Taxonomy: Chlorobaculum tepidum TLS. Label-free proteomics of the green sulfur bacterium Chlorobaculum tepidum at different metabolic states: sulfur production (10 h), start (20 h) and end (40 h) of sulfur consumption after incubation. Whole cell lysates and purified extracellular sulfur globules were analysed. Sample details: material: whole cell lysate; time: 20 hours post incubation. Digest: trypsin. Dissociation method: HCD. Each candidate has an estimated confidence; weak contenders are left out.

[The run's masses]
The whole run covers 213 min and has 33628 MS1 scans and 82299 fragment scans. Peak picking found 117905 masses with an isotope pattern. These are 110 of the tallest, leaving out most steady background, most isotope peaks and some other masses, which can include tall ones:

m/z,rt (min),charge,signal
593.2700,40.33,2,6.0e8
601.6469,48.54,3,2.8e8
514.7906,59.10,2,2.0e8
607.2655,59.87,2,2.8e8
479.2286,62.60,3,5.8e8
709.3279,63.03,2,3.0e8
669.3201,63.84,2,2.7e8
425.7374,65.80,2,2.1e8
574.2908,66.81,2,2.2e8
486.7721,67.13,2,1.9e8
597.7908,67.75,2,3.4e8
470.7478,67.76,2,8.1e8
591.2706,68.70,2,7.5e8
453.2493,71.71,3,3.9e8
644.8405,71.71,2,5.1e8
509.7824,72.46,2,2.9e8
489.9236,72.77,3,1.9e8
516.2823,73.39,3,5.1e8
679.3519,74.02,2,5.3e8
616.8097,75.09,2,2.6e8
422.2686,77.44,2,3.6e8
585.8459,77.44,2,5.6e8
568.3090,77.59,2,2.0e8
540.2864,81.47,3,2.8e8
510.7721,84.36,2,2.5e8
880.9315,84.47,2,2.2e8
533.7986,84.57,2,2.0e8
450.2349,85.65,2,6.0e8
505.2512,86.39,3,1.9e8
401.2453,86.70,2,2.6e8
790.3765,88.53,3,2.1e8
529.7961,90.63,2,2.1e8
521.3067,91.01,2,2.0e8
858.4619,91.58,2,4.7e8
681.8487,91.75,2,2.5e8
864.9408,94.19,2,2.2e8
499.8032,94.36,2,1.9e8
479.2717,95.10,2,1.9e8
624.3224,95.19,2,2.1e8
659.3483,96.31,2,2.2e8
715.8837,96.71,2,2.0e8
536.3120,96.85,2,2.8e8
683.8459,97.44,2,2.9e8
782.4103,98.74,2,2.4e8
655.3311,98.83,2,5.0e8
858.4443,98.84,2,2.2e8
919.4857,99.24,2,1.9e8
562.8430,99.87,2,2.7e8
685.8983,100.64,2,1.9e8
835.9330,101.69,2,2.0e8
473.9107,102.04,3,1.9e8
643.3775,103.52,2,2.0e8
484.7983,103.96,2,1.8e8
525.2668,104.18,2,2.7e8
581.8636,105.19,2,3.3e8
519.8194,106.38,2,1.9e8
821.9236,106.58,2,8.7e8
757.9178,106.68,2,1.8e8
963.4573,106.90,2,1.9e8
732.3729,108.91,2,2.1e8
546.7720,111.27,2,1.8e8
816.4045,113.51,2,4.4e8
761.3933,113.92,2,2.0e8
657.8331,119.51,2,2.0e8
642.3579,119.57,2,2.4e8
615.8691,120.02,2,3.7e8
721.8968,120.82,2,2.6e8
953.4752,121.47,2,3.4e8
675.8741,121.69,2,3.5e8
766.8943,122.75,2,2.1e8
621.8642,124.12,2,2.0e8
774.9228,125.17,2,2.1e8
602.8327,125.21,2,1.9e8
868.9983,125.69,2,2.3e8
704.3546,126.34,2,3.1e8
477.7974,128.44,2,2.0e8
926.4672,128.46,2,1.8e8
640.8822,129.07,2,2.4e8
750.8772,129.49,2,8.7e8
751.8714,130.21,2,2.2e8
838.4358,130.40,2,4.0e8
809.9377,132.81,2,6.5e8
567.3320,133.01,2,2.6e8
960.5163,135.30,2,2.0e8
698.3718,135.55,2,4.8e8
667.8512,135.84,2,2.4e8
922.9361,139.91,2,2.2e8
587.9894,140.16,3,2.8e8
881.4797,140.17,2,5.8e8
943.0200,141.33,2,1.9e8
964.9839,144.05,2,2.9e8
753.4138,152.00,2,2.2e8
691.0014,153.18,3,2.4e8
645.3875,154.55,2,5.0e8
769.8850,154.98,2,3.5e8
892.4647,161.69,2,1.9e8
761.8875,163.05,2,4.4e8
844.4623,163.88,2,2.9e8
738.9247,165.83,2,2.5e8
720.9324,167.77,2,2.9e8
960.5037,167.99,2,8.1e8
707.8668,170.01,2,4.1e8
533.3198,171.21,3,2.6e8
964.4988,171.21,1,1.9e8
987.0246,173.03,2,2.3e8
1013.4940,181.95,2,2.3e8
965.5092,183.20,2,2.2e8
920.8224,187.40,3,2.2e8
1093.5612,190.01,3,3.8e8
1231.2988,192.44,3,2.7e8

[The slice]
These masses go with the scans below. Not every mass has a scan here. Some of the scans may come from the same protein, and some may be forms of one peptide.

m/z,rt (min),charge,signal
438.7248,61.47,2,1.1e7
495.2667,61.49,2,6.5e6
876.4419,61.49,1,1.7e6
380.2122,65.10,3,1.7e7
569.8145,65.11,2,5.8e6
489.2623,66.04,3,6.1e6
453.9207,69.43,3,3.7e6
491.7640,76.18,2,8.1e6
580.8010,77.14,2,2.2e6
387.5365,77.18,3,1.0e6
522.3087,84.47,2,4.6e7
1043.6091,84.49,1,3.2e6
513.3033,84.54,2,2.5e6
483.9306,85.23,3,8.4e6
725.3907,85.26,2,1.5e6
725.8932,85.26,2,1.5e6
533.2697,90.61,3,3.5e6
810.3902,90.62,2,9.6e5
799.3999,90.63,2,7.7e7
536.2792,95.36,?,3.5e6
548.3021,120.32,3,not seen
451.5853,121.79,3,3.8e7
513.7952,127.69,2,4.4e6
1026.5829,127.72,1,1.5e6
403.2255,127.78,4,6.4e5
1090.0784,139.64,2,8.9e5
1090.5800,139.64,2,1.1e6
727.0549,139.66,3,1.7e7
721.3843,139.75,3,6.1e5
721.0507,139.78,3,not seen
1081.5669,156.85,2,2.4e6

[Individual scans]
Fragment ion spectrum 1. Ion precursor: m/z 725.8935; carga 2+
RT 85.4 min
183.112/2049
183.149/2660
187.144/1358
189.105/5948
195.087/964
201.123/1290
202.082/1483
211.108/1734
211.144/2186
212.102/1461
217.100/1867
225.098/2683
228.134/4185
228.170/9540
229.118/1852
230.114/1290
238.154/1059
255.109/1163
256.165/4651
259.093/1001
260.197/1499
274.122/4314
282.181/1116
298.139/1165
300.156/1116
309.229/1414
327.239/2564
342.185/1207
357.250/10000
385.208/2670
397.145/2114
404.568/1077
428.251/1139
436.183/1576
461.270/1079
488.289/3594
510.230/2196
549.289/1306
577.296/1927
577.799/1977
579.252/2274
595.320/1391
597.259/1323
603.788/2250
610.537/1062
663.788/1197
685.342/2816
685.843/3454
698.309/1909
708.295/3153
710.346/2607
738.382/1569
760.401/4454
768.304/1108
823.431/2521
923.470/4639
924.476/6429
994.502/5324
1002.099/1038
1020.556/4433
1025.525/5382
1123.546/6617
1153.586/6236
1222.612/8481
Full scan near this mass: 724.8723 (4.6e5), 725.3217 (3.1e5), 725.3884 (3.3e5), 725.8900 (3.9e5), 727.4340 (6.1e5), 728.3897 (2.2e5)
Likeliest peptide: VKVEAYGSQMPLK via the M+1 peak
Confidence: confident, 99%
From: Ribosome-recycling factor (frr, Q8KC49)
What each peak is:
- 211.144: b2-NH3
- 228.170: b2
- 260.197: y2
- 300.156: int. VEA
- 309.229: b3-H2O
- 327.239: b3
- 342.185: int. MPL
- 357.250: y3
- 428.251: int. KVEA
- 436.183: int. YGSQ
- 488.289: y4
- 760.401: y7
- 923.470: y8
- 924.476: y8 iso1
- 994.502: y9
- 1123.546: y10
- 1222.612: y11

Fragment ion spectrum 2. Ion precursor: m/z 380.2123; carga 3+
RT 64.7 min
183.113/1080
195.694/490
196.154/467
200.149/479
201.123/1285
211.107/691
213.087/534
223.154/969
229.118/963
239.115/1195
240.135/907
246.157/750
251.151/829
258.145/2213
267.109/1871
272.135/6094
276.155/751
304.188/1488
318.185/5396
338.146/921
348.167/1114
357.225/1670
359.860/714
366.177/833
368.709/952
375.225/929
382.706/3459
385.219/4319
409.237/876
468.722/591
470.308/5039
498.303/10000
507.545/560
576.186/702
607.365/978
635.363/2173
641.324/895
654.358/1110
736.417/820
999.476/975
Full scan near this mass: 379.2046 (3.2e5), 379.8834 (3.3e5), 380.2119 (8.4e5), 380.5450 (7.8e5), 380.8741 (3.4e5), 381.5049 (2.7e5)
Likeliest peptide: RDLIHEVEK
Confidence: confident, 99%
From: Ribosome-recycling factor (frr, Q8KC49)
What each peak is:
- 201.123: int. DL-CO
- 223.154: int. IH-CO
- 229.118: int. DL
- 239.115: int. HE-CO
- 251.151: int. IH
- 258.145: y2-H2O
- 267.109: int. HE
- 272.135: b2
- 276.155: y2
- 318.185: b5(2+)
- 348.167: int. HEV-H2O
- 357.225: a3
- 366.177: int. HEV
- 375.225: y3
- 382.706: b6(2+)
- 385.219: b3
- 470.308: a4
- 498.303: b4
- 607.365: a5
- 635.363: b5
- 641.324: y5

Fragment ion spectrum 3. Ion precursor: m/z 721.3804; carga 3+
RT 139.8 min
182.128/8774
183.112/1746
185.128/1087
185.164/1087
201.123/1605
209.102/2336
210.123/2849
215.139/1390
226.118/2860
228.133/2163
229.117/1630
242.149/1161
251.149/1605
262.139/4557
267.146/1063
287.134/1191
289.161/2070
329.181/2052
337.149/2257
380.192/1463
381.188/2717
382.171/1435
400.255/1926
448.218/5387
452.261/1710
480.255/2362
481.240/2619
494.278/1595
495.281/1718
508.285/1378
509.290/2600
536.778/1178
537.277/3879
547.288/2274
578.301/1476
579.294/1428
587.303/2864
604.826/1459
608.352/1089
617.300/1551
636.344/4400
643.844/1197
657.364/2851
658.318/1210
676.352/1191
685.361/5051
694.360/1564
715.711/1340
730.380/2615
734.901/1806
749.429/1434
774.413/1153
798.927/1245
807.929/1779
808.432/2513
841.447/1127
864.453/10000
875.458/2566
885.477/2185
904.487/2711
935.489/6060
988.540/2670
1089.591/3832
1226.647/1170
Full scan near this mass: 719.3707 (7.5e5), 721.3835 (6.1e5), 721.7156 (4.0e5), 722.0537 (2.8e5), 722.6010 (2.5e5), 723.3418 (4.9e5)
Likeliest peptide: [Gln->pyro-Glu]-QVGNVGVLDAHTLTVQVWDK
Confidence: confident, 99%
From: Ribosome-recycling factor (frr, Q8KC49)
What each peak is:
- 183.112: a2
- 262.139: y2
- 329.181: int. TVQ
- 382.171: b4
- 448.218: y3
- 481.240: b5
- 547.288: y4
- 604.826: y10-H2O(2+)
- 658.318: y5-NH3
- 774.413: y6
- 841.447: y15(2+)
- 875.458: y7
- 988.540: y8
- 1089.591: y9
- 1226.647: y10

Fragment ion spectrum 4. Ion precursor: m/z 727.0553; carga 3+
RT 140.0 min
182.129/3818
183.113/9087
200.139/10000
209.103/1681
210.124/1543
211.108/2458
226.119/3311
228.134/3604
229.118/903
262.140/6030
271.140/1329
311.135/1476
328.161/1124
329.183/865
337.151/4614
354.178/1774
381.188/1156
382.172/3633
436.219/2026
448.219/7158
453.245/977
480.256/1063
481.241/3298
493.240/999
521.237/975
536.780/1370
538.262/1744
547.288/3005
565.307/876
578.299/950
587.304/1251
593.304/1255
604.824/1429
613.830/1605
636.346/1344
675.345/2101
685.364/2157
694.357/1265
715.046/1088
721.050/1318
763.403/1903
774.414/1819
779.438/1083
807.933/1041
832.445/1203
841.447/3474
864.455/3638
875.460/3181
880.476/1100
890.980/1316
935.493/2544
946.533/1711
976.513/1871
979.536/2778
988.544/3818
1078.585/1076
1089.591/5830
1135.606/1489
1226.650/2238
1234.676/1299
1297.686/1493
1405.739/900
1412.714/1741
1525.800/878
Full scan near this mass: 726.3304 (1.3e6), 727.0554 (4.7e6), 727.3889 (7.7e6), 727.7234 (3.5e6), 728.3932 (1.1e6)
Relative to scan 3, this peptide measures about 17.02 Da heavier. Shared peaks include scan 3's y3, y4, y6, y7, y8, y9, y10 and y15(2+).
Likeliest peptide: QVGNVGVLDAHTLTVQVWDK
Confidence: confident, 99%
From: Ribosome-recycling factor (frr, Q8KC49)
What each peak is:
- 200.139: a2
- 209.103: int. AH
- 210.124: b2-H2O
- 211.108: b2-NH3
- 228.134: b2
- 229.118: int. LD
- 262.140: y2
- 271.140: int. VGN
- 328.161: int. GNVG
- 329.183: int. TVQ
- 381.188: b4-H2O
- 382.172: b4-NH3
- 448.219: y3
- 453.245: int. HTLT
- 480.256: b5-H2O
- 481.241: b5-NH3
- 536.780: b11-H2O(2+)
- 538.262: b6-NH3
- 547.288: y4
- 587.304: b12-H2O(2+)
- 604.824: y10-H2O(2+)
- 613.830: y10(2+)
- 636.346: b7-H2O
- 675.345: y5
- 721.050: p-H2O(3+)
- 763.403: y13(2+)
- 774.414: y6
- 807.933: b16-H2O(2+)
- 832.445: y15-H2O(2+)
- 841.447: y15(2+)
- 864.455: b9-H2O
- 875.460: y7
- 890.980: y16(2+)
- 935.493: b10-H2O
- 976.513: y18(2+)
- 988.544: y8
- 1089.591: y9
- 1226.650: y10
- 1297.686: y11
- 1405.739: b14
- 1412.714: y12
- 1525.800: y13

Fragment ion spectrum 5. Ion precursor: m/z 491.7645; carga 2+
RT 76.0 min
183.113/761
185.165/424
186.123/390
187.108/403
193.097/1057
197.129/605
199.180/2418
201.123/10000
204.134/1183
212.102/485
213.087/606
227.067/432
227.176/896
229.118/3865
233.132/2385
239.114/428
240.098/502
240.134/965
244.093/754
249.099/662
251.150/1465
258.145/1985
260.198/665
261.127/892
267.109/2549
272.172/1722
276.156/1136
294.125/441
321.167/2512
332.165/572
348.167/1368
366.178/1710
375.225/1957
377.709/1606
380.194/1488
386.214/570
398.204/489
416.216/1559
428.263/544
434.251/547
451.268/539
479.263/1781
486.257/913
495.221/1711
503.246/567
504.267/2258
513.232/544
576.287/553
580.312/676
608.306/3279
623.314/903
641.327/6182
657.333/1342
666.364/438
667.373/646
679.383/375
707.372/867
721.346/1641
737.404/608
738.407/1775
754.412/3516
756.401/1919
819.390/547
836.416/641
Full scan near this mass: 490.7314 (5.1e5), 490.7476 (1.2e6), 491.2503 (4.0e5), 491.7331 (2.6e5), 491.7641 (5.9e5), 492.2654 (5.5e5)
Relative to scan 2, this peptide measures about 156.10 Da lighter. Shared peaks include that scan's y2, y3 and y5. Shifted by that mass, divided by the ion's charge: that scan's b3 to 229.118 (b2 here), b5 to 479.263 (b4 here), b5(2+) to 240.134 (b4(2+) here).
Likeliest peptide: DLIHEVEK
Confidence: confident, 99%
From: Ribosome-recycling factor (frr, Q8KC49)
What each peak is:
- 199.180: int. LI-CO
- 201.123: a2
- 227.176: int. LI
- 229.118: b2
- 239.114: int. HE-CO
- 240.134: b4(2+)
- 249.099: int. HE-H2O
- 251.150: int. IH
- 258.145: y2-H2O
- 267.109: int. HE
- 276.156: y2
- 321.167: y5(2+)
- 348.167: int. HEV-H2O
- 366.178: int. HEV
- 375.225: y3
- 377.709: y6(2+)
- 380.194: int. IHE
- 434.251: y7(2+)
- 451.268: a4
- 479.263: b4
- 486.257: y4-H2O
- 495.221: int. HEVE
- 504.267: y4
- 580.312: a5
- 608.306: b5
- 623.314: y5-H2O
- 641.327: y5
- 707.372: b6
- 754.412: y6
- 836.416: b7

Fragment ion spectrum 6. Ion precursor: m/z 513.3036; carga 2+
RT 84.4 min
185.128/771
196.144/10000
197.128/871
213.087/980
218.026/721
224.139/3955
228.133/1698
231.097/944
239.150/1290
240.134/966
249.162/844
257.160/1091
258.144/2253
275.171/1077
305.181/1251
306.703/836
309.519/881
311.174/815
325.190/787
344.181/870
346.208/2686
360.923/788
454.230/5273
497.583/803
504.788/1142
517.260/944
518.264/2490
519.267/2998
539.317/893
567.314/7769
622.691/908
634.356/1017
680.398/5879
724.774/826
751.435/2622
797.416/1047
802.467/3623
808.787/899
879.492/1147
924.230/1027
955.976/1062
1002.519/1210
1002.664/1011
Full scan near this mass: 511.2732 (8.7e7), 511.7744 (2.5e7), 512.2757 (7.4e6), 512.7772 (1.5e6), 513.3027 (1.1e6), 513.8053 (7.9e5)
Likeliest peptide: unidentified

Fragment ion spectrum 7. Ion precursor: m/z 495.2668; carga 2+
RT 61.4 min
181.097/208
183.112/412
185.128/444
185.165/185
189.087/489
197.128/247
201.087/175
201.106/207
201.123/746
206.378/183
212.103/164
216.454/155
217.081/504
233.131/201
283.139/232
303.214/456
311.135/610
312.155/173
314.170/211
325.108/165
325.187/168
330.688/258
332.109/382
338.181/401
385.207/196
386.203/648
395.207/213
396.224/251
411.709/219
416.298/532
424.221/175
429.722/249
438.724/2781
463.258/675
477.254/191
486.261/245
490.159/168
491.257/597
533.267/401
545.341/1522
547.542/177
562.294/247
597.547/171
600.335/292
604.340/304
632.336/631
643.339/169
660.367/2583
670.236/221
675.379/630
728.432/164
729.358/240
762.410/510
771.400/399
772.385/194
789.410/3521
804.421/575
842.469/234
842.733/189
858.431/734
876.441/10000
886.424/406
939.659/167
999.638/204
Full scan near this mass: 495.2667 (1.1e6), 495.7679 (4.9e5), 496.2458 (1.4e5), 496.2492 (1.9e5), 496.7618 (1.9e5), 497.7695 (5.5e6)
Likeliest peptide: ISEDELKR
Confidence: confident, 99%
From: Ribosome-recycling factor (frr, Q8KC49)
What each peak is:
- 183.112: b2-H2O
- 189.087: int. SE-CO
- 201.123: b2
- 217.081: int. SE
- 303.214: y2
- 312.155: b3-H2O
- 330.688: y5(2+)
- 332.109: int. SED
- 386.203: y6-H2O(2+)
- 395.207: y6(2+)
- 416.298: y3
- 429.722: y7-H2O(2+)
- 438.724: y7(2+)
- 486.261: p-H2O(2+)
- 545.341: y4
- 643.339: y5-NH3
- 660.367: y5
- 771.400: y6-H2O
- 772.385: y6-NH3
- 789.410: y6
- 858.431: y7-H2O
- 876.441: y7

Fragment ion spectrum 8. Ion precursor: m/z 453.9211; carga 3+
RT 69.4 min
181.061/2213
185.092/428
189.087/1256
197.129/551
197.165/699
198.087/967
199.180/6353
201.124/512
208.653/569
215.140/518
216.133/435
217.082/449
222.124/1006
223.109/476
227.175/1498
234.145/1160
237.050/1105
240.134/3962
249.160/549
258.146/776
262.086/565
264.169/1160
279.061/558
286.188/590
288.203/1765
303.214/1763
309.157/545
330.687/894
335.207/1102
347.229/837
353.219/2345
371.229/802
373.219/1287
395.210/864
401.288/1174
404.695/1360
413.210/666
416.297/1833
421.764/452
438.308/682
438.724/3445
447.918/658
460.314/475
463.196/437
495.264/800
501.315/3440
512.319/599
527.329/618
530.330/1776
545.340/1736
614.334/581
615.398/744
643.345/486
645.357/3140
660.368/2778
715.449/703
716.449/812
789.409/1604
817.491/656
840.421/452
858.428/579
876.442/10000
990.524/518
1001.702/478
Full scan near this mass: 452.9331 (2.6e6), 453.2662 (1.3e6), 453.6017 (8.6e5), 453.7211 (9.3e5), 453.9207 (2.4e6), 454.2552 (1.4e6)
Against scan 7, the neutral mass is about 370.22 Da heavier. Recurring here: scan 7's y3, y4, y5, y5(2+), y6, y6(2+), y7 and y7(2+).
Likeliest peptide: EKLISEDELKR
Confidence: confident, 99%
From: Ribosome-recycling factor (frr, Q8KC49)
What each peak is:
- 189.087: int. SE-CO
- 199.180: int. LI-CO
- 201.124: int. IS
- 208.653: y3(2+)
- 217.082: int. SE
- 227.175: int. LI
- 234.145: b4-NH3(2+)
- 240.134: b2-H2O
- 258.146: b2
- 264.169: y4-H2O(2+)
- 286.188: y2-NH3
- 303.214: y2
- 330.687: y5(2+)
- 353.219: b3-H2O
- 371.229: b3
- 395.210: y6(2+)
- 416.297: y3
- 438.724: y7(2+)
- 447.918: p-H2O(3+)
- 495.264: y8(2+)
- 527.329: y4-H2O
- 545.340: y4
- 643.345: y5-NH3
- 660.368: y5
- 789.409: y6
- 858.428: y7-H2O
- 876.442: y7

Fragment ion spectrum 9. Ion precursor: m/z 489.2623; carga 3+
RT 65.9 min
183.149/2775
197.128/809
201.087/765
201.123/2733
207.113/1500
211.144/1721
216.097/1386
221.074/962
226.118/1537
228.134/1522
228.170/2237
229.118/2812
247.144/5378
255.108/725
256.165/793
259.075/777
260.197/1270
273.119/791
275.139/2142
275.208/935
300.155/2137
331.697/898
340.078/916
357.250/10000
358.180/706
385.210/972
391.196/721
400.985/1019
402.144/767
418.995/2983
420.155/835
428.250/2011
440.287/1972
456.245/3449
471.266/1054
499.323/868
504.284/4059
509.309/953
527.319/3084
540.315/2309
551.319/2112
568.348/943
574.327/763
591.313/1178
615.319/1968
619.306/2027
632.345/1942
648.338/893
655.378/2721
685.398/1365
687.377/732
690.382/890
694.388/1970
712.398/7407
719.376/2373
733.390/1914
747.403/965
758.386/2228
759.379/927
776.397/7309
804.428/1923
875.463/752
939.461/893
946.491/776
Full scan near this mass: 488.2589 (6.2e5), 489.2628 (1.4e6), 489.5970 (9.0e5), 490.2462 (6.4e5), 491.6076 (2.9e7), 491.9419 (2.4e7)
Likeliest peptide: VKVEAYGSQM[Oxidation]PLK
Confidence: confident, 99%
From: Ribosome-recycling factor (frr, Q8KC49)
What each peak is:
- 211.144: b2-NH3
- 228.170: b2
- 255.108: int. GSQ-H2O
- 260.197: y2
- 273.119: int. GSQ
- 300.155: int. VEA
- 357.250: y3
- 358.180: int. M[Oxidation]PL
- 420.155: int. GSQM[Oxidation]
- 428.250: int. KVEA
- 440.287: y4-CH4SO
- 499.323: a5
- 504.284: y4
- 509.309: b5-H2O
- 527.319: b5
- 568.348: y5-CH4SO
- 615.319: y5-NH3
- 632.345: y5
- 655.378: y6-CH4SO
- 690.382: b6
- 712.398: y7-CH4SO
- 719.376: y6
- 733.390: p(2+)
- 747.403: b7
- 758.386: y7-H2O
- 776.397: y7
- 875.463: y8-CH4SO
- 939.461: y8

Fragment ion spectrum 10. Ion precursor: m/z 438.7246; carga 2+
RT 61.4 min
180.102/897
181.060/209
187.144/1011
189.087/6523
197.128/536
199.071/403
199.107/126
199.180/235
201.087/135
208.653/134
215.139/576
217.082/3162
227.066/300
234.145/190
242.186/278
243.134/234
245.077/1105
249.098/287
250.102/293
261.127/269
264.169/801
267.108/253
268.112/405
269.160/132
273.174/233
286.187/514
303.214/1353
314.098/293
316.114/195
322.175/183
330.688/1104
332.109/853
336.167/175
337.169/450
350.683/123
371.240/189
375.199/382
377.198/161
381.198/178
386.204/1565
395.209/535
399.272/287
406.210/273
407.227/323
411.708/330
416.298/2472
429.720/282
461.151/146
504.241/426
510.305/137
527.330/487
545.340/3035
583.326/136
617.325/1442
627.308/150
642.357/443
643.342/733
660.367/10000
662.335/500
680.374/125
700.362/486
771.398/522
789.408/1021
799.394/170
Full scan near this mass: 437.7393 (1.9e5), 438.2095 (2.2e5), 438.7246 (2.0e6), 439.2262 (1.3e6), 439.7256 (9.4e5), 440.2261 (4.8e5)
Against scan 7, this peptide measures about 113.08 Da lighter. The two peak together, so the shorter may have broken off the longer in the ion source. Recurring here: scan 7's y2, y3, y4, y5, y5(2+), y6 and y6(2+).
Likeliest peptide: SEDELKR
Confidence: confident, 98%
From: Ribosome-recycling factor (frr, Q8KC49)
What each peak is:
- 189.087: a2
- 199.071: b2-H2O
- 215.139: int. EL-CO
- 217.082: b2
- 227.066: int. ED-H2O
- 242.186: int. LK
- 243.134: int. EL
- 245.077: int. ED
- 264.169: y4-H2O(2+)
- 273.174: y4(2+)
- 286.187: y2-NH3
- 303.214: y2
- 314.098: b3-H2O
- 322.175: y5-NH3(2+)
- 330.688: y5(2+)
- 332.109: b3
- 386.204: y6-H2O(2+)
- 395.209: y6(2+)
- 399.272: y3-NH3
- 416.298: y3
- 429.720: p-H2O(2+)
- 461.151: b4
- 527.330: y4-H2O
- 545.340: y4
- 642.357: y5-H2O
- 643.342: y5-NH3
- 660.367: y5
- 771.398: y6-H2O
- 789.408: y6

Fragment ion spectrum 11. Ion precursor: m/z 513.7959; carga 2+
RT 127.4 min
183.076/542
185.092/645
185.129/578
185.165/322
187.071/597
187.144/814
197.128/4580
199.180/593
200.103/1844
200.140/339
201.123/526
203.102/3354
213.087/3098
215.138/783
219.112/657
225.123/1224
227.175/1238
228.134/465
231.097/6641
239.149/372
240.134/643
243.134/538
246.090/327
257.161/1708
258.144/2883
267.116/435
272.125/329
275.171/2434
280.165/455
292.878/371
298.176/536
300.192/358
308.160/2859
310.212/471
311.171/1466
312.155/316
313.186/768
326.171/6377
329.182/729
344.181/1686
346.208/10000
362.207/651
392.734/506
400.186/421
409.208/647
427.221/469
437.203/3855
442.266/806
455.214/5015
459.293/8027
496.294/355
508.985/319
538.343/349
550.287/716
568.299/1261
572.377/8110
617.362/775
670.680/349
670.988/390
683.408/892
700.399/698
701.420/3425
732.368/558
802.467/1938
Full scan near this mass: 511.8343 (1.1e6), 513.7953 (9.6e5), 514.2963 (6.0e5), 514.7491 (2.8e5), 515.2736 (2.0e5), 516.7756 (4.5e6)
Likeliest peptide: [Gln->pyro-Glu]-QITELIAQK
Confidence: confident, 99%
From: Ribosome-recycling factor (frr, Q8KC49)
What each peak is:
- 185.129: int. IA
- 187.144: int. IT-CO
- 197.128: a2
- 199.180: int. LI-CO
- 200.103: int. AQ
- 203.102: int. TE-CO
- 213.087: int. TE-H2O
- 215.138: int. IT
- 225.123: b2
- 227.175: int. LI
- 231.097: int. TE
- 243.134: int. EL
- 257.161: y2-H2O
- 258.144: y2-NH3
- 275.171: y2
- 298.176: a3
- 308.160: b3-H2O
- 313.186: int. IAQ
- 326.171: b3
- 329.182: y3-NH3
- 344.181: int. ITE
- 346.208: y3
- 392.734: y7-H2O(2+)
- 427.221: a4
- 437.203: b4-H2O
- 442.266: y4-NH3
- 455.214: b4
- 459.293: y4
- 550.287: b5-H2O
- 568.299: b5
- 572.377: y5
- 683.408: y6-H2O
- 701.420: y6
- 802.467: y7

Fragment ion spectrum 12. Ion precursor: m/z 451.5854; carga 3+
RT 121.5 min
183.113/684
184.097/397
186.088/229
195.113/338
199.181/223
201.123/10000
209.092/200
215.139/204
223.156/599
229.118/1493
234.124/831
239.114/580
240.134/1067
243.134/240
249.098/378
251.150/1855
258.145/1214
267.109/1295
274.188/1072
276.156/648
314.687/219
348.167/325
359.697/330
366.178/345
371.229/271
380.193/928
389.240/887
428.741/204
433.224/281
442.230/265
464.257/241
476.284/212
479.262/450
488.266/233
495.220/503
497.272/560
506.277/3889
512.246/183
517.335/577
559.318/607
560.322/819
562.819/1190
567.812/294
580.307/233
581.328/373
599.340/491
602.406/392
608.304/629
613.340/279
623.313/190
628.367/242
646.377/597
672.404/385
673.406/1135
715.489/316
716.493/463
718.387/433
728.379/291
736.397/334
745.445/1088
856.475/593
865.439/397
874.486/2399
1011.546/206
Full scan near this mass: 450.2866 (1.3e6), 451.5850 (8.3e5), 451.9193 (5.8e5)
Compared with scan 5, the neutral mass is about 370.22 Da heavier. Shared peaks include that scan's b2, b4, b4(2+), b5 and y2. Moved by the same mass, divided by the ion's charge: scan 5's y3 to 745.445 (y6 here), y4 to 874.486 (y7 here), y5 to 1011.546 (y8 here), y5(2+) to 506.277 (y8(2+) here), y6(2+) to 562.819 (y9(2+) here).
Likeliest peptide: DLIHEVEKLEK
Confidence: confident, 99%
From: Ribosome-recycling factor (frr, Q8KC49)
What each peak is:
- 201.123: a2
- 215.139: int. LE-CO
- 223.156: int. IH-CO
- 229.118: b2
- 239.114: int. HE-CO
- 240.134: b4(2+)
- 243.134: int. LE
- 249.098: int. HE-H2O
- 251.150: int. IH
- 258.145: y2-H2O
- 267.109: int. HE
- 276.156: y2
- 314.687: y5-H2O(2+)
- 348.167: int. HEV-H2O
- 366.178: int. HEV
- 371.229: y3-H2O
- 380.193: int. IHE
- 389.240: y3
- 428.741: y7-H2O(2+)
- 479.262: b4
- 495.220: int. HEVE
- 497.272: y8-H2O(2+)
- 506.277: y8(2+)
- 517.335: y4
- 562.819: y9(2+)
- 580.307: a5
- 608.304: b5
- 628.367: y5-H2O
- 646.377: y5
- 745.445: y6
- 856.475: y7-H2O
- 874.486: y7
- 1011.546: y8

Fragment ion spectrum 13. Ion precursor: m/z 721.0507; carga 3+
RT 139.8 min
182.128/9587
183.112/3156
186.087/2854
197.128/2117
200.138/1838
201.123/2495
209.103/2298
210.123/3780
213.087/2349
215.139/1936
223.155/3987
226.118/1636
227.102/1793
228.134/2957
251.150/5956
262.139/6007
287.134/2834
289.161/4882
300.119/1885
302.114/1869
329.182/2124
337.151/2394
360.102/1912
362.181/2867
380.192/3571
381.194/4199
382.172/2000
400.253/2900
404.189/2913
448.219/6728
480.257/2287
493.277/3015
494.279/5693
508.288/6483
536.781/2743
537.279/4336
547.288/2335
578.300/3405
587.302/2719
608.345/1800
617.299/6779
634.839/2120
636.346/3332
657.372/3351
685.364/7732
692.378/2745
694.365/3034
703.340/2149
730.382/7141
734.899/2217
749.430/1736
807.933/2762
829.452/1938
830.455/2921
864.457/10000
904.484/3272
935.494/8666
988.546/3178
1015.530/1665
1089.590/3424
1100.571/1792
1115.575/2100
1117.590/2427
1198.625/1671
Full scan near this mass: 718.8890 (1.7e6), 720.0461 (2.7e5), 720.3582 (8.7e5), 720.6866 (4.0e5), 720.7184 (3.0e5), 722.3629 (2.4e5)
Likeliest peptide: QVGNVGVLD[Dehydrated]AHTLTVQVWDK
Confidence: unlikely, 35%
From: Ribosome-recycling factor (frr, Q8KC49), if the peptide is right
What each peak is:
- 183.112: int. TV-H2O
- 197.128: int. TL-H2O
- 200.138: a2
- 201.123: int. TV
- 209.103: int. AH
- 210.123: b2-H2O
- 215.139: int. TL
- 228.134: b2
- 262.139: y2
- 302.114: int. WD
- 329.182: int. TVQ
- 382.172: b4-NH3
- 448.219: y3
- 480.257: b5-H2O
- 536.781: b11(2+)
- 537.279: b6-H2O
- 547.288: y4
- 578.300: b12-H2O(2+)
- 587.302: b12(2+)
- 634.839: b13-H2O(2+)
- 636.346: b7-H2O
- 685.364: b14-H2O(2+)
- 694.365: b14(2+)
- 734.899: b15-H2O(2+)
- 749.430: b8-H2O
- 807.933: b16(2+)
- 864.457: b9
- 935.494: b10
- 988.546: y8
- 1089.590: y9

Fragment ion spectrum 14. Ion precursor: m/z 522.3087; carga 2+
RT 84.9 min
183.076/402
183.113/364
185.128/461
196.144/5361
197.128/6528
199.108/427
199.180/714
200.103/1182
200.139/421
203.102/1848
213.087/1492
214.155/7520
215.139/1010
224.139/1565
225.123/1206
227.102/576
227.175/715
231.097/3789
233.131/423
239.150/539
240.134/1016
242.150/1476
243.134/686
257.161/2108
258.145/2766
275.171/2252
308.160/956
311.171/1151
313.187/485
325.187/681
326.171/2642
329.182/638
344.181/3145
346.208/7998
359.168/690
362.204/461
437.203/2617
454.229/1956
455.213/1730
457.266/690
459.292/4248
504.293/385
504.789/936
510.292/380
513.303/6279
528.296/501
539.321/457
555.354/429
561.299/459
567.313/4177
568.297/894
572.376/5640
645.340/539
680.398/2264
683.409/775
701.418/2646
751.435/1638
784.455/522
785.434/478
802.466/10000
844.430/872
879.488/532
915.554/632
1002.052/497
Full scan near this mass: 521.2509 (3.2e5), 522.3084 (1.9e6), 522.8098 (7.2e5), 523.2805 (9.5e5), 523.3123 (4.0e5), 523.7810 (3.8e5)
Compared with scan 11, the neutral mass is about 17.03 Da heavier. The peaks in common include scan 11's y2, y3, y4, y5, y6 and y7. Moved by the same mass: scan 11's b2 to 242.150.
Likeliest peptide: QITELIAQK
Confidence: confident, 99%
From: Ribosome-recycling factor (frr, Q8KC49)
What each peak is:
- 185.128: int. IA
- 197.128: int. IT-H2O
- 199.180: int. LI-CO
- 200.103: int. AQ
- 203.102: int. TE-CO
- 213.087: int. TE-H2O
- 214.155: a2
- 215.139: int. IT
- 224.139: b2-H2O
- 225.123: b2-NH3
- 227.175: int. LI
- 231.097: int. TE
- 242.150: b2
- 243.134: int. EL
- 257.161: y2-H2O
- 258.145: y2-NH3
- 275.171: y2
- 313.187: int. IAQ
- 325.187: b3-H2O
- 326.171: b3-NH3
- 329.182: y3-NH3
- 344.181: int. ITE
- 346.208: y3
- 454.229: b4-H2O
- 455.213: b4-NH3
- 457.266: int. ITEL
- 459.292: y4
- 513.303: p-H2O(2+)
- 555.354: y5-NH3
- 567.313: b5-H2O
- 568.297: b5-NH3
- 572.376: y5
- 680.398: b6-H2O
- 683.409: y6-H2O
- 701.418: y6
- 751.435: b7-H2O
- 784.455: y7-H2O
- 785.434: y7-NH3
- 802.466: y7
- 879.488: b8-H2O
- 915.554: y8

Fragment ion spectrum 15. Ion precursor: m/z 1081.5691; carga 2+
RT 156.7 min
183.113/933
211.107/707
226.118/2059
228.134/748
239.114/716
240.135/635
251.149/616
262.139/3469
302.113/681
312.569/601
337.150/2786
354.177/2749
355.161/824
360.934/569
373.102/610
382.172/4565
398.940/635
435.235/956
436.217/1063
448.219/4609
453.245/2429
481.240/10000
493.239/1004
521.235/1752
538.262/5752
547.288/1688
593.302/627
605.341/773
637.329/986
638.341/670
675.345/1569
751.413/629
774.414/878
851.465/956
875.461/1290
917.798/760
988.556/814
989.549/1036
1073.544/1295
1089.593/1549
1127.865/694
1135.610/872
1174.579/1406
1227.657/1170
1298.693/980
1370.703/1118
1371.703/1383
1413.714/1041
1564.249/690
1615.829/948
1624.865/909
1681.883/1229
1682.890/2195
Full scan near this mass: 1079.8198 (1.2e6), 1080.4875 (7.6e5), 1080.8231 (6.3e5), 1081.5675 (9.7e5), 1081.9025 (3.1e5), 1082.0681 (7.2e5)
Same neutral mass as scan 3, at another charge, but 17 min later. The peaks in common include scan 3's b4, b5, y2, y3, y4, y6, y7 and y9.
Likeliest peptide: [Gln->pyro-Glu]-QVGNVGVLDAHTLTVQVWDK
Confidence: confident, 99%
From: Ribosome-recycling factor (frr, Q8KC49)
What each peak is:
- 183.113: a2
- 211.107: b2
- 228.134: int. VQ
- 239.114: int. HT
- 240.135: a3
- 262.139: y2
- 302.113: int. WD
- 354.177: a4
- 382.172: b4
- 448.219: y3
- 453.245: a5
- 481.240: b5
- 521.235: b6-NH3
- 538.262: b6
- 547.288: y4
- 637.329: b7
- 675.345: y5
- 774.414: y6
- 875.461: y7
- 1073.544: b11
- 1089.593: y9
- 1174.579: b12
- 1370.703: b14-H2O
- 1371.703: b14-H2O iso1
- 1615.829: b16
- 1624.865: y14
- 1681.883: y15
- 1682.890: y15 iso1

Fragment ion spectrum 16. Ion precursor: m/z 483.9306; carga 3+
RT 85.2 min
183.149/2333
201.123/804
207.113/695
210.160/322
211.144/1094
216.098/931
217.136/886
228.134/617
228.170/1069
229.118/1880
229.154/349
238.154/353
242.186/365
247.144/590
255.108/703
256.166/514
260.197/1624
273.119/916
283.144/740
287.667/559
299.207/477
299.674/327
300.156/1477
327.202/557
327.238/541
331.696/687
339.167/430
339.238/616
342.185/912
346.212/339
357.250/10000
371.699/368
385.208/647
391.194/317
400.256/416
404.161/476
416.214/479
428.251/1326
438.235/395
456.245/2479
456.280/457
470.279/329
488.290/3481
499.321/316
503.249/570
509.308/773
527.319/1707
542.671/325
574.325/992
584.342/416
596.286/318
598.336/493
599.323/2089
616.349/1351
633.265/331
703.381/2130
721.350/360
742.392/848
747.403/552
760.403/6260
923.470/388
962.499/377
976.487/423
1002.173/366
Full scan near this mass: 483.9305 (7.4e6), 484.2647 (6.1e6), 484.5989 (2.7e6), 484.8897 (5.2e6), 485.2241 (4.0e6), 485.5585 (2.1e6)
Against scan 9, the neutral mass is about 16.00 Da lighter. Shared peaks include that scan's b2, b5, b7, y2 and y3. Shifted by that mass: scan 9's y4 to 488.290, y5 to 616.349, y6 to 703.381, y7 to 760.403, y8 to 923.470.
Likeliest peptide: VKVEAYGSQMPLK
Confidence: confident, 99%
From: Ribosome-recycling factor (frr, Q8KC49)
What each peak is:
- 201.123: int. VE-CO
- 210.160: b2-H2O
- 211.144: b2-NH3
- 216.098: int. SQ
- 228.170: b2
- 229.118: int. VE
- 242.186: y2-H2O
- 255.108: int. GSQ-H2O
- 260.197: y2
- 273.119: int. GSQ
- 300.156: int. VEA
- 327.238: b3
- 339.238: y3-H2O
- 342.185: int. MPL
- 357.250: y3
- 371.699: y7-H2O(2+)
- 404.161: int. GSQM
- 428.251: int. KVEA
- 456.280: b4
- 470.279: y4-H2O
- 488.290: y4
- 499.321: a5
- 509.308: b5-H2O
- 527.319: b5
- 599.323: y5-NH3
- 616.349: y5
- 703.381: y6
- 742.392: y7-H2O
- 747.403: b7
- 760.403: y7
- 923.470: y8
- 962.499: b9
- 976.487: y9-H2O

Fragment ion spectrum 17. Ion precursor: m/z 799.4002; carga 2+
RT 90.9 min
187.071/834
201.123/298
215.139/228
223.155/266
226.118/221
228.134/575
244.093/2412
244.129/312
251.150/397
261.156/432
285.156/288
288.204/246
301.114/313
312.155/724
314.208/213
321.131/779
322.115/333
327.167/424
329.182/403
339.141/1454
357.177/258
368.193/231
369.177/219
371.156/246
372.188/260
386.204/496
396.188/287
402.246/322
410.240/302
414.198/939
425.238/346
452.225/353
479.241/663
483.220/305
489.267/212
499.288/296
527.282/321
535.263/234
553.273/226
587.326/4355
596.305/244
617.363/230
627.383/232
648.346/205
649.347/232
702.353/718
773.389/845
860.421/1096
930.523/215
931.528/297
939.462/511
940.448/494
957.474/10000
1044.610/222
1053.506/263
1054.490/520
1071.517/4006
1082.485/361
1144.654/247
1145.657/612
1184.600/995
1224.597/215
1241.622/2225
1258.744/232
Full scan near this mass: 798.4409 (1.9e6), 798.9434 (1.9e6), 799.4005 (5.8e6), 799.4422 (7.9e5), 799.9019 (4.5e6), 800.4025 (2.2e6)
Likeliest peptide: DAGLGLNPSADGQNIR
Confidence: confident, 99%
From: Ribosome-recycling factor (frr, Q8KC49)
What each peak is:
- 187.071: b2
- 228.134: int. LN
- 244.093: b3
- 285.156: int. GLN
- 288.204: y2
- 301.114: int. DGQ
- 329.182: a4
- 357.177: b4
- 371.156: int. PSAD
- 386.204: a5
- 396.188: b5-H2O
- 402.246: y3
- 414.198: b5
- 479.241: y9(2+)
- 499.288: a6
- 527.282: b6
- 587.326: y5
- 702.353: y6
- 773.389: y7
- 860.421: y8
- 939.462: y9-H2O
- 940.448: y9-NH3
- 957.474: y9
- 1053.506: y10-H2O
- 1054.490: y10-NH3
- 1071.517: y10
- 1184.600: y11
- 1224.597: y12-NH3
- 1241.622: y12

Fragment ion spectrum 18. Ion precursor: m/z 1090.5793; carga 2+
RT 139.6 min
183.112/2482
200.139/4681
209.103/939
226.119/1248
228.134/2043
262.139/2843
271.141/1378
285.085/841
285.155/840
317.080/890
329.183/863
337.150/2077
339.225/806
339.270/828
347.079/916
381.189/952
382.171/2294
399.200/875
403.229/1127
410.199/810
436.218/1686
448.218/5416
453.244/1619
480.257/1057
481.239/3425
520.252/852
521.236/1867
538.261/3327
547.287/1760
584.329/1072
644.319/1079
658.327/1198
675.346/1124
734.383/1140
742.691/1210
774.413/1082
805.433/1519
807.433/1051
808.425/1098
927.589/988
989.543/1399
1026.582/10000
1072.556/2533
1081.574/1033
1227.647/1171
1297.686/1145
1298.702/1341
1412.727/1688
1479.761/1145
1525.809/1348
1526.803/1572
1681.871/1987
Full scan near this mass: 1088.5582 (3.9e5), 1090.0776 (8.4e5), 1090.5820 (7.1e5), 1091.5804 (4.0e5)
Likeliest peptide: QVGNVGVLDAHTLTVQVWDK via the M+1 peak
Confidence: confident, 99%
From: Ribosome-recycling factor (frr, Q8KC49)
What each peak is:
- 200.139: a2
- 209.103: int. AH
- 228.134: b2
- 262.139: y2
- 271.141: int. VGN
- 285.155: b3
- 329.183: int. TVQ
- 381.189: b4-H2O
- 382.171: b4-NH3
- 399.200: b4
- 448.218: y3
- 453.244: int. HTLT
- 480.257: b5-H2O
- 481.239: b5-NH3
- 538.261: b6-NH3
- 547.287: y4
- 675.346: y5
- 774.413: y6
- 808.425: b16-NH3(2+)
- 1072.556: b11-H2O
- 1297.686: y11
- 1412.727: y12
- 1525.809: y13
- 1526.803: y13 iso1

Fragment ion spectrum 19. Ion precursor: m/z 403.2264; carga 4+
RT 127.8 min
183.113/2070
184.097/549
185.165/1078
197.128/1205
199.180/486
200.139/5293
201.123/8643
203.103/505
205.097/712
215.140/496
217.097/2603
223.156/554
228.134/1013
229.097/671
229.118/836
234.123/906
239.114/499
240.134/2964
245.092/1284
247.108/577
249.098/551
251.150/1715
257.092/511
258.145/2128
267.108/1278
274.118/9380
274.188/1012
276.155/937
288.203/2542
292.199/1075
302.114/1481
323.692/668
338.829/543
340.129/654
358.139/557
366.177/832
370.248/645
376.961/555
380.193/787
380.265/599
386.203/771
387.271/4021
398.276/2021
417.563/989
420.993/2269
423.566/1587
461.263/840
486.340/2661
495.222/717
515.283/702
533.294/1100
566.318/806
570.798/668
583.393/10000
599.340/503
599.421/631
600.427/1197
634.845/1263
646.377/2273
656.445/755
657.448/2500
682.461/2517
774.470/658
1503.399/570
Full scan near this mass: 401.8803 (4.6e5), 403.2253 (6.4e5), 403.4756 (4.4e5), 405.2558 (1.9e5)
Against scan 12, the neutral mass is about 257.14 Da heavier. Shared peaks include that scan's b2, b4(2+) and y2. Shifted by that mass, divided by the ion's charge: that scan's y3 to 646.377 (y5 here), y4 to 774.470 (y6 here), y8(2+) to 634.845 (y10(2+) here).
Likeliest peptide: DLIHEVEKLEKEK
Confidence: confident, 99%
From: Ribosome-recycling factor (frr, Q8KC49)
What each peak is:
- 201.123: a2
- 229.118: b2
- 240.134: b4(2+)
- 258.145: y2-H2O
- 276.155: y2
- 323.692: y5(2+)
- 366.177: int. HEV
- 380.193: int. IHE
- 423.566: y10(3+)
- 461.263: y11(3+)
- 495.222: int. HEVE
- 515.283: y4-H2O
- 533.294: y4
- 566.318: y9(2+)
- 634.845: y10(2+)
- 646.377: y5
- 774.470: y6

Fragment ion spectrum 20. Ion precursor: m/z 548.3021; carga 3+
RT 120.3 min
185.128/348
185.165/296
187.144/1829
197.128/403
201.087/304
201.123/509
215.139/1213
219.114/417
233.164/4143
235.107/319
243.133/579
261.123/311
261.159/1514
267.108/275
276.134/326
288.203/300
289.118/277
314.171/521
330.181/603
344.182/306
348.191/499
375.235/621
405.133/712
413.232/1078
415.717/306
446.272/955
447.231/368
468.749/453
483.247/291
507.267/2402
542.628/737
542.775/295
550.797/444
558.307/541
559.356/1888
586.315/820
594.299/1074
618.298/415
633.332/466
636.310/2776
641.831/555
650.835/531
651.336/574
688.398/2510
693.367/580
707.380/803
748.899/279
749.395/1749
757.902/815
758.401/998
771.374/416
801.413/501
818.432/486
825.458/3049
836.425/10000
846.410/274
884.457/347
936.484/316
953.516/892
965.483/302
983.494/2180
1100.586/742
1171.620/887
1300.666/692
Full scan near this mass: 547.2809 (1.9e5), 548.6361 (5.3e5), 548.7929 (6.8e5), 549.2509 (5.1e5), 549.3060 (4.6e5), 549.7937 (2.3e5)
Likeliest peptide: KTIEAFQHELASIR
Confidence: confident, 99%
From: Ribosome-recycling factor (frr, Q8KC49)
What each peak is:
- 288.203: y2
- 314.171: int. IEA
- 344.182: int. TIE
- 375.235: y3
- 413.232: y7(2+)
- 446.272: y4
- 468.749: y8-NH3(2+)
- 542.628: p-NH3(3+)
- 542.775: b9(2+)
- 550.797: y9(2+)
- 559.356: y5
- 586.315: y10(2+)
- 641.831: y11-H2O(2+)
- 650.835: y11(2+)
- 651.336: y11(2+) iso1
- 688.398: y6
- 707.380: y12(2+)
- 748.899: y13-H2O(2+)
- 749.395: y13-NH3(2+)
- 757.902: y13(2+)
- 758.401: y13(2+) iso1
- 801.413: b7-NH3
- 825.458: y7
- 936.484: y8-NH3
- 953.516: y8
- 1100.586: y9
- 1171.620: y10
- 1300.666: y11
Probable second peptide in the scan: IFSIEGFQR (2+), giving b2 261.159, b3 348.191, y4 507.267, y5 636.310, y7 836.425, y8 983.494

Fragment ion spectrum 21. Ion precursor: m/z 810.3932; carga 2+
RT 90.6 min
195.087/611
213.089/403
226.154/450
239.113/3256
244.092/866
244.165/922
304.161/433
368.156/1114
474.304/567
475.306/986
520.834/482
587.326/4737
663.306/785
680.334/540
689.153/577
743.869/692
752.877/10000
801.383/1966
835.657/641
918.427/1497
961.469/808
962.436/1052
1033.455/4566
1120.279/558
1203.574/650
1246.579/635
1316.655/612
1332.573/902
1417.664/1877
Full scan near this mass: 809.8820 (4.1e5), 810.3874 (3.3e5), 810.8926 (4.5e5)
Likeliest peptide: no peptide assigned

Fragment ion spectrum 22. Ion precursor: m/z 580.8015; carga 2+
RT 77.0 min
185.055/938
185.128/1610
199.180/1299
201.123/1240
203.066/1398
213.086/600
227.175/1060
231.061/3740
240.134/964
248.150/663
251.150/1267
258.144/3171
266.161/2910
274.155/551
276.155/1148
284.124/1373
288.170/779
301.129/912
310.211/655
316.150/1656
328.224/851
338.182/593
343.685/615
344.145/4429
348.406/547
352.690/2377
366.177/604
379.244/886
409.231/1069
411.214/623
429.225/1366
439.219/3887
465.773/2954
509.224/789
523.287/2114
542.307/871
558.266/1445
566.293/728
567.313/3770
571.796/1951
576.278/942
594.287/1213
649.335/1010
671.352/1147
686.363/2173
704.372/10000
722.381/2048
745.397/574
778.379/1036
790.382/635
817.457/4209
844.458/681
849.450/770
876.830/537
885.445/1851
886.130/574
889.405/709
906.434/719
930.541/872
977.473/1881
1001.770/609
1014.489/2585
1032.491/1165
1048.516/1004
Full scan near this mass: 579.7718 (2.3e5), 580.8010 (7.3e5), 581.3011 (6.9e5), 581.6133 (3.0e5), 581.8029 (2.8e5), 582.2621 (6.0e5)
Likeliest peptide: DDLLHKYEK
Confidence: confident, 99%
From: Ribosome-recycling factor (frr, Q8KC49)
What each peak is:
- 199.180: int. LL-CO
- 203.066: a2
- 227.175: int. LL
- 231.061: b2
- 251.150: int. LH
- 258.144: y2-H2O
- 266.161: int. HK
- 276.155: y2
- 316.150: a3
- 343.685: y5-H2O(2+)
- 344.145: b3
- 352.690: y5(2+)
- 379.244: int. LHK
- 409.231: y6(2+)
- 429.225: int. HKY
- 439.219: y3
- 465.773: y7(2+)
- 523.287: y8(2+)
- 542.307: int. LHKY
- 558.266: int. HKYE
- 566.293: a5
- 567.313: y4
- 571.796: p-H2O(2+)
- 576.278: b5-H2O
- 594.287: b5
- 686.363: y5-H2O
- 704.372: y5
- 722.381: b6
- 817.457: y6
- 885.445: b7
- 930.541: y7
- 1014.489: b8

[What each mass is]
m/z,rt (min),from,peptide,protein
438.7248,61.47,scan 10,SEDELKR,frr
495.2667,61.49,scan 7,ISEDELKR,frr
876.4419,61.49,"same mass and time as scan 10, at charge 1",SEDELKR,frr
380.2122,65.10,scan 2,RDLIHEVEK,frr
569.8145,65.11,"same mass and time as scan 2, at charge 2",RDLIHEVEK,frr
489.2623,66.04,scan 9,VKVEAYGSQM[Oxidation]PLK,frr
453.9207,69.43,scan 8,EKLISEDELKR,frr
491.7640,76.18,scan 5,DLIHEVEK,frr
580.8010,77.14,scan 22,DDLLHKYEK,frr
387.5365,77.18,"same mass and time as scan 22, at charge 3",DDLLHKYEK,frr
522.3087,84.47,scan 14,QITELIAQK,frr
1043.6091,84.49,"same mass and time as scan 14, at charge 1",QITELIAQK,frr
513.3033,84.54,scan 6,not assigned,-
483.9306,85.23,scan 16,VKVEAYGSQMPLK,frr
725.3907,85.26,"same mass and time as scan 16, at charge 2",VKVEAYGSQMPLK,frr
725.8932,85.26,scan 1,VKVEAYGSQMPLK via the M+1 peak,frr
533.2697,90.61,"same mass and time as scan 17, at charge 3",DAGLGLNPSADGQNIR,frr
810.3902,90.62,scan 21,not assigned,-
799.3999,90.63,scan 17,DAGLGLNPSADGQNIR,frr
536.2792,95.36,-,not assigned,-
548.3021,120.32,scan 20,KTIEAFQHELASIR,frr
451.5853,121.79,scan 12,DLIHEVEKLEK,frr
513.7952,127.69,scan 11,[Gln->pyro-Glu]-QITELIAQK,frr
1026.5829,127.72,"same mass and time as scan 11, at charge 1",[Gln->pyro-Glu]-QITELIAQK,frr
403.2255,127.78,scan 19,DLIHEVEKLEKEK,frr
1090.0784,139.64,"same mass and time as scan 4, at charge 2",QVGNVGVLDAHTLTVQVWDK,frr
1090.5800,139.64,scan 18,QVGNVGVLDAHTLTVQVWDK via the M+1 peak,frr
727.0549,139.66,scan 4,QVGNVGVLDAHTLTVQVWDK,frr
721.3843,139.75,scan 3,[Gln->pyro-Glu]-QVGNVGVLDAHTLTVQVWDK,frr
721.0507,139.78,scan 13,QVGNVGVLD[Dehydrated]AHTLTVQVWDK (only a guess),"frr, if the peptide is right"
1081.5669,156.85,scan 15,[Gln->pyro-Glu]-QVGNVGVLDAHTLTVQVWDK,frr

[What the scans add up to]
- Scans 1, 2, 3, 4, 5, 7, 8, 9, 10, 11, 12, 14, 15, 16, 17, 18, 19, 20 and 22: 13 peptides of Ribosome-recycling factor (frr, Q8KC49). These scans cover residues 16-29, 41-73, 85-100, 134-156 and 162-179 of its 186 residues. Scan 13 may belong here too.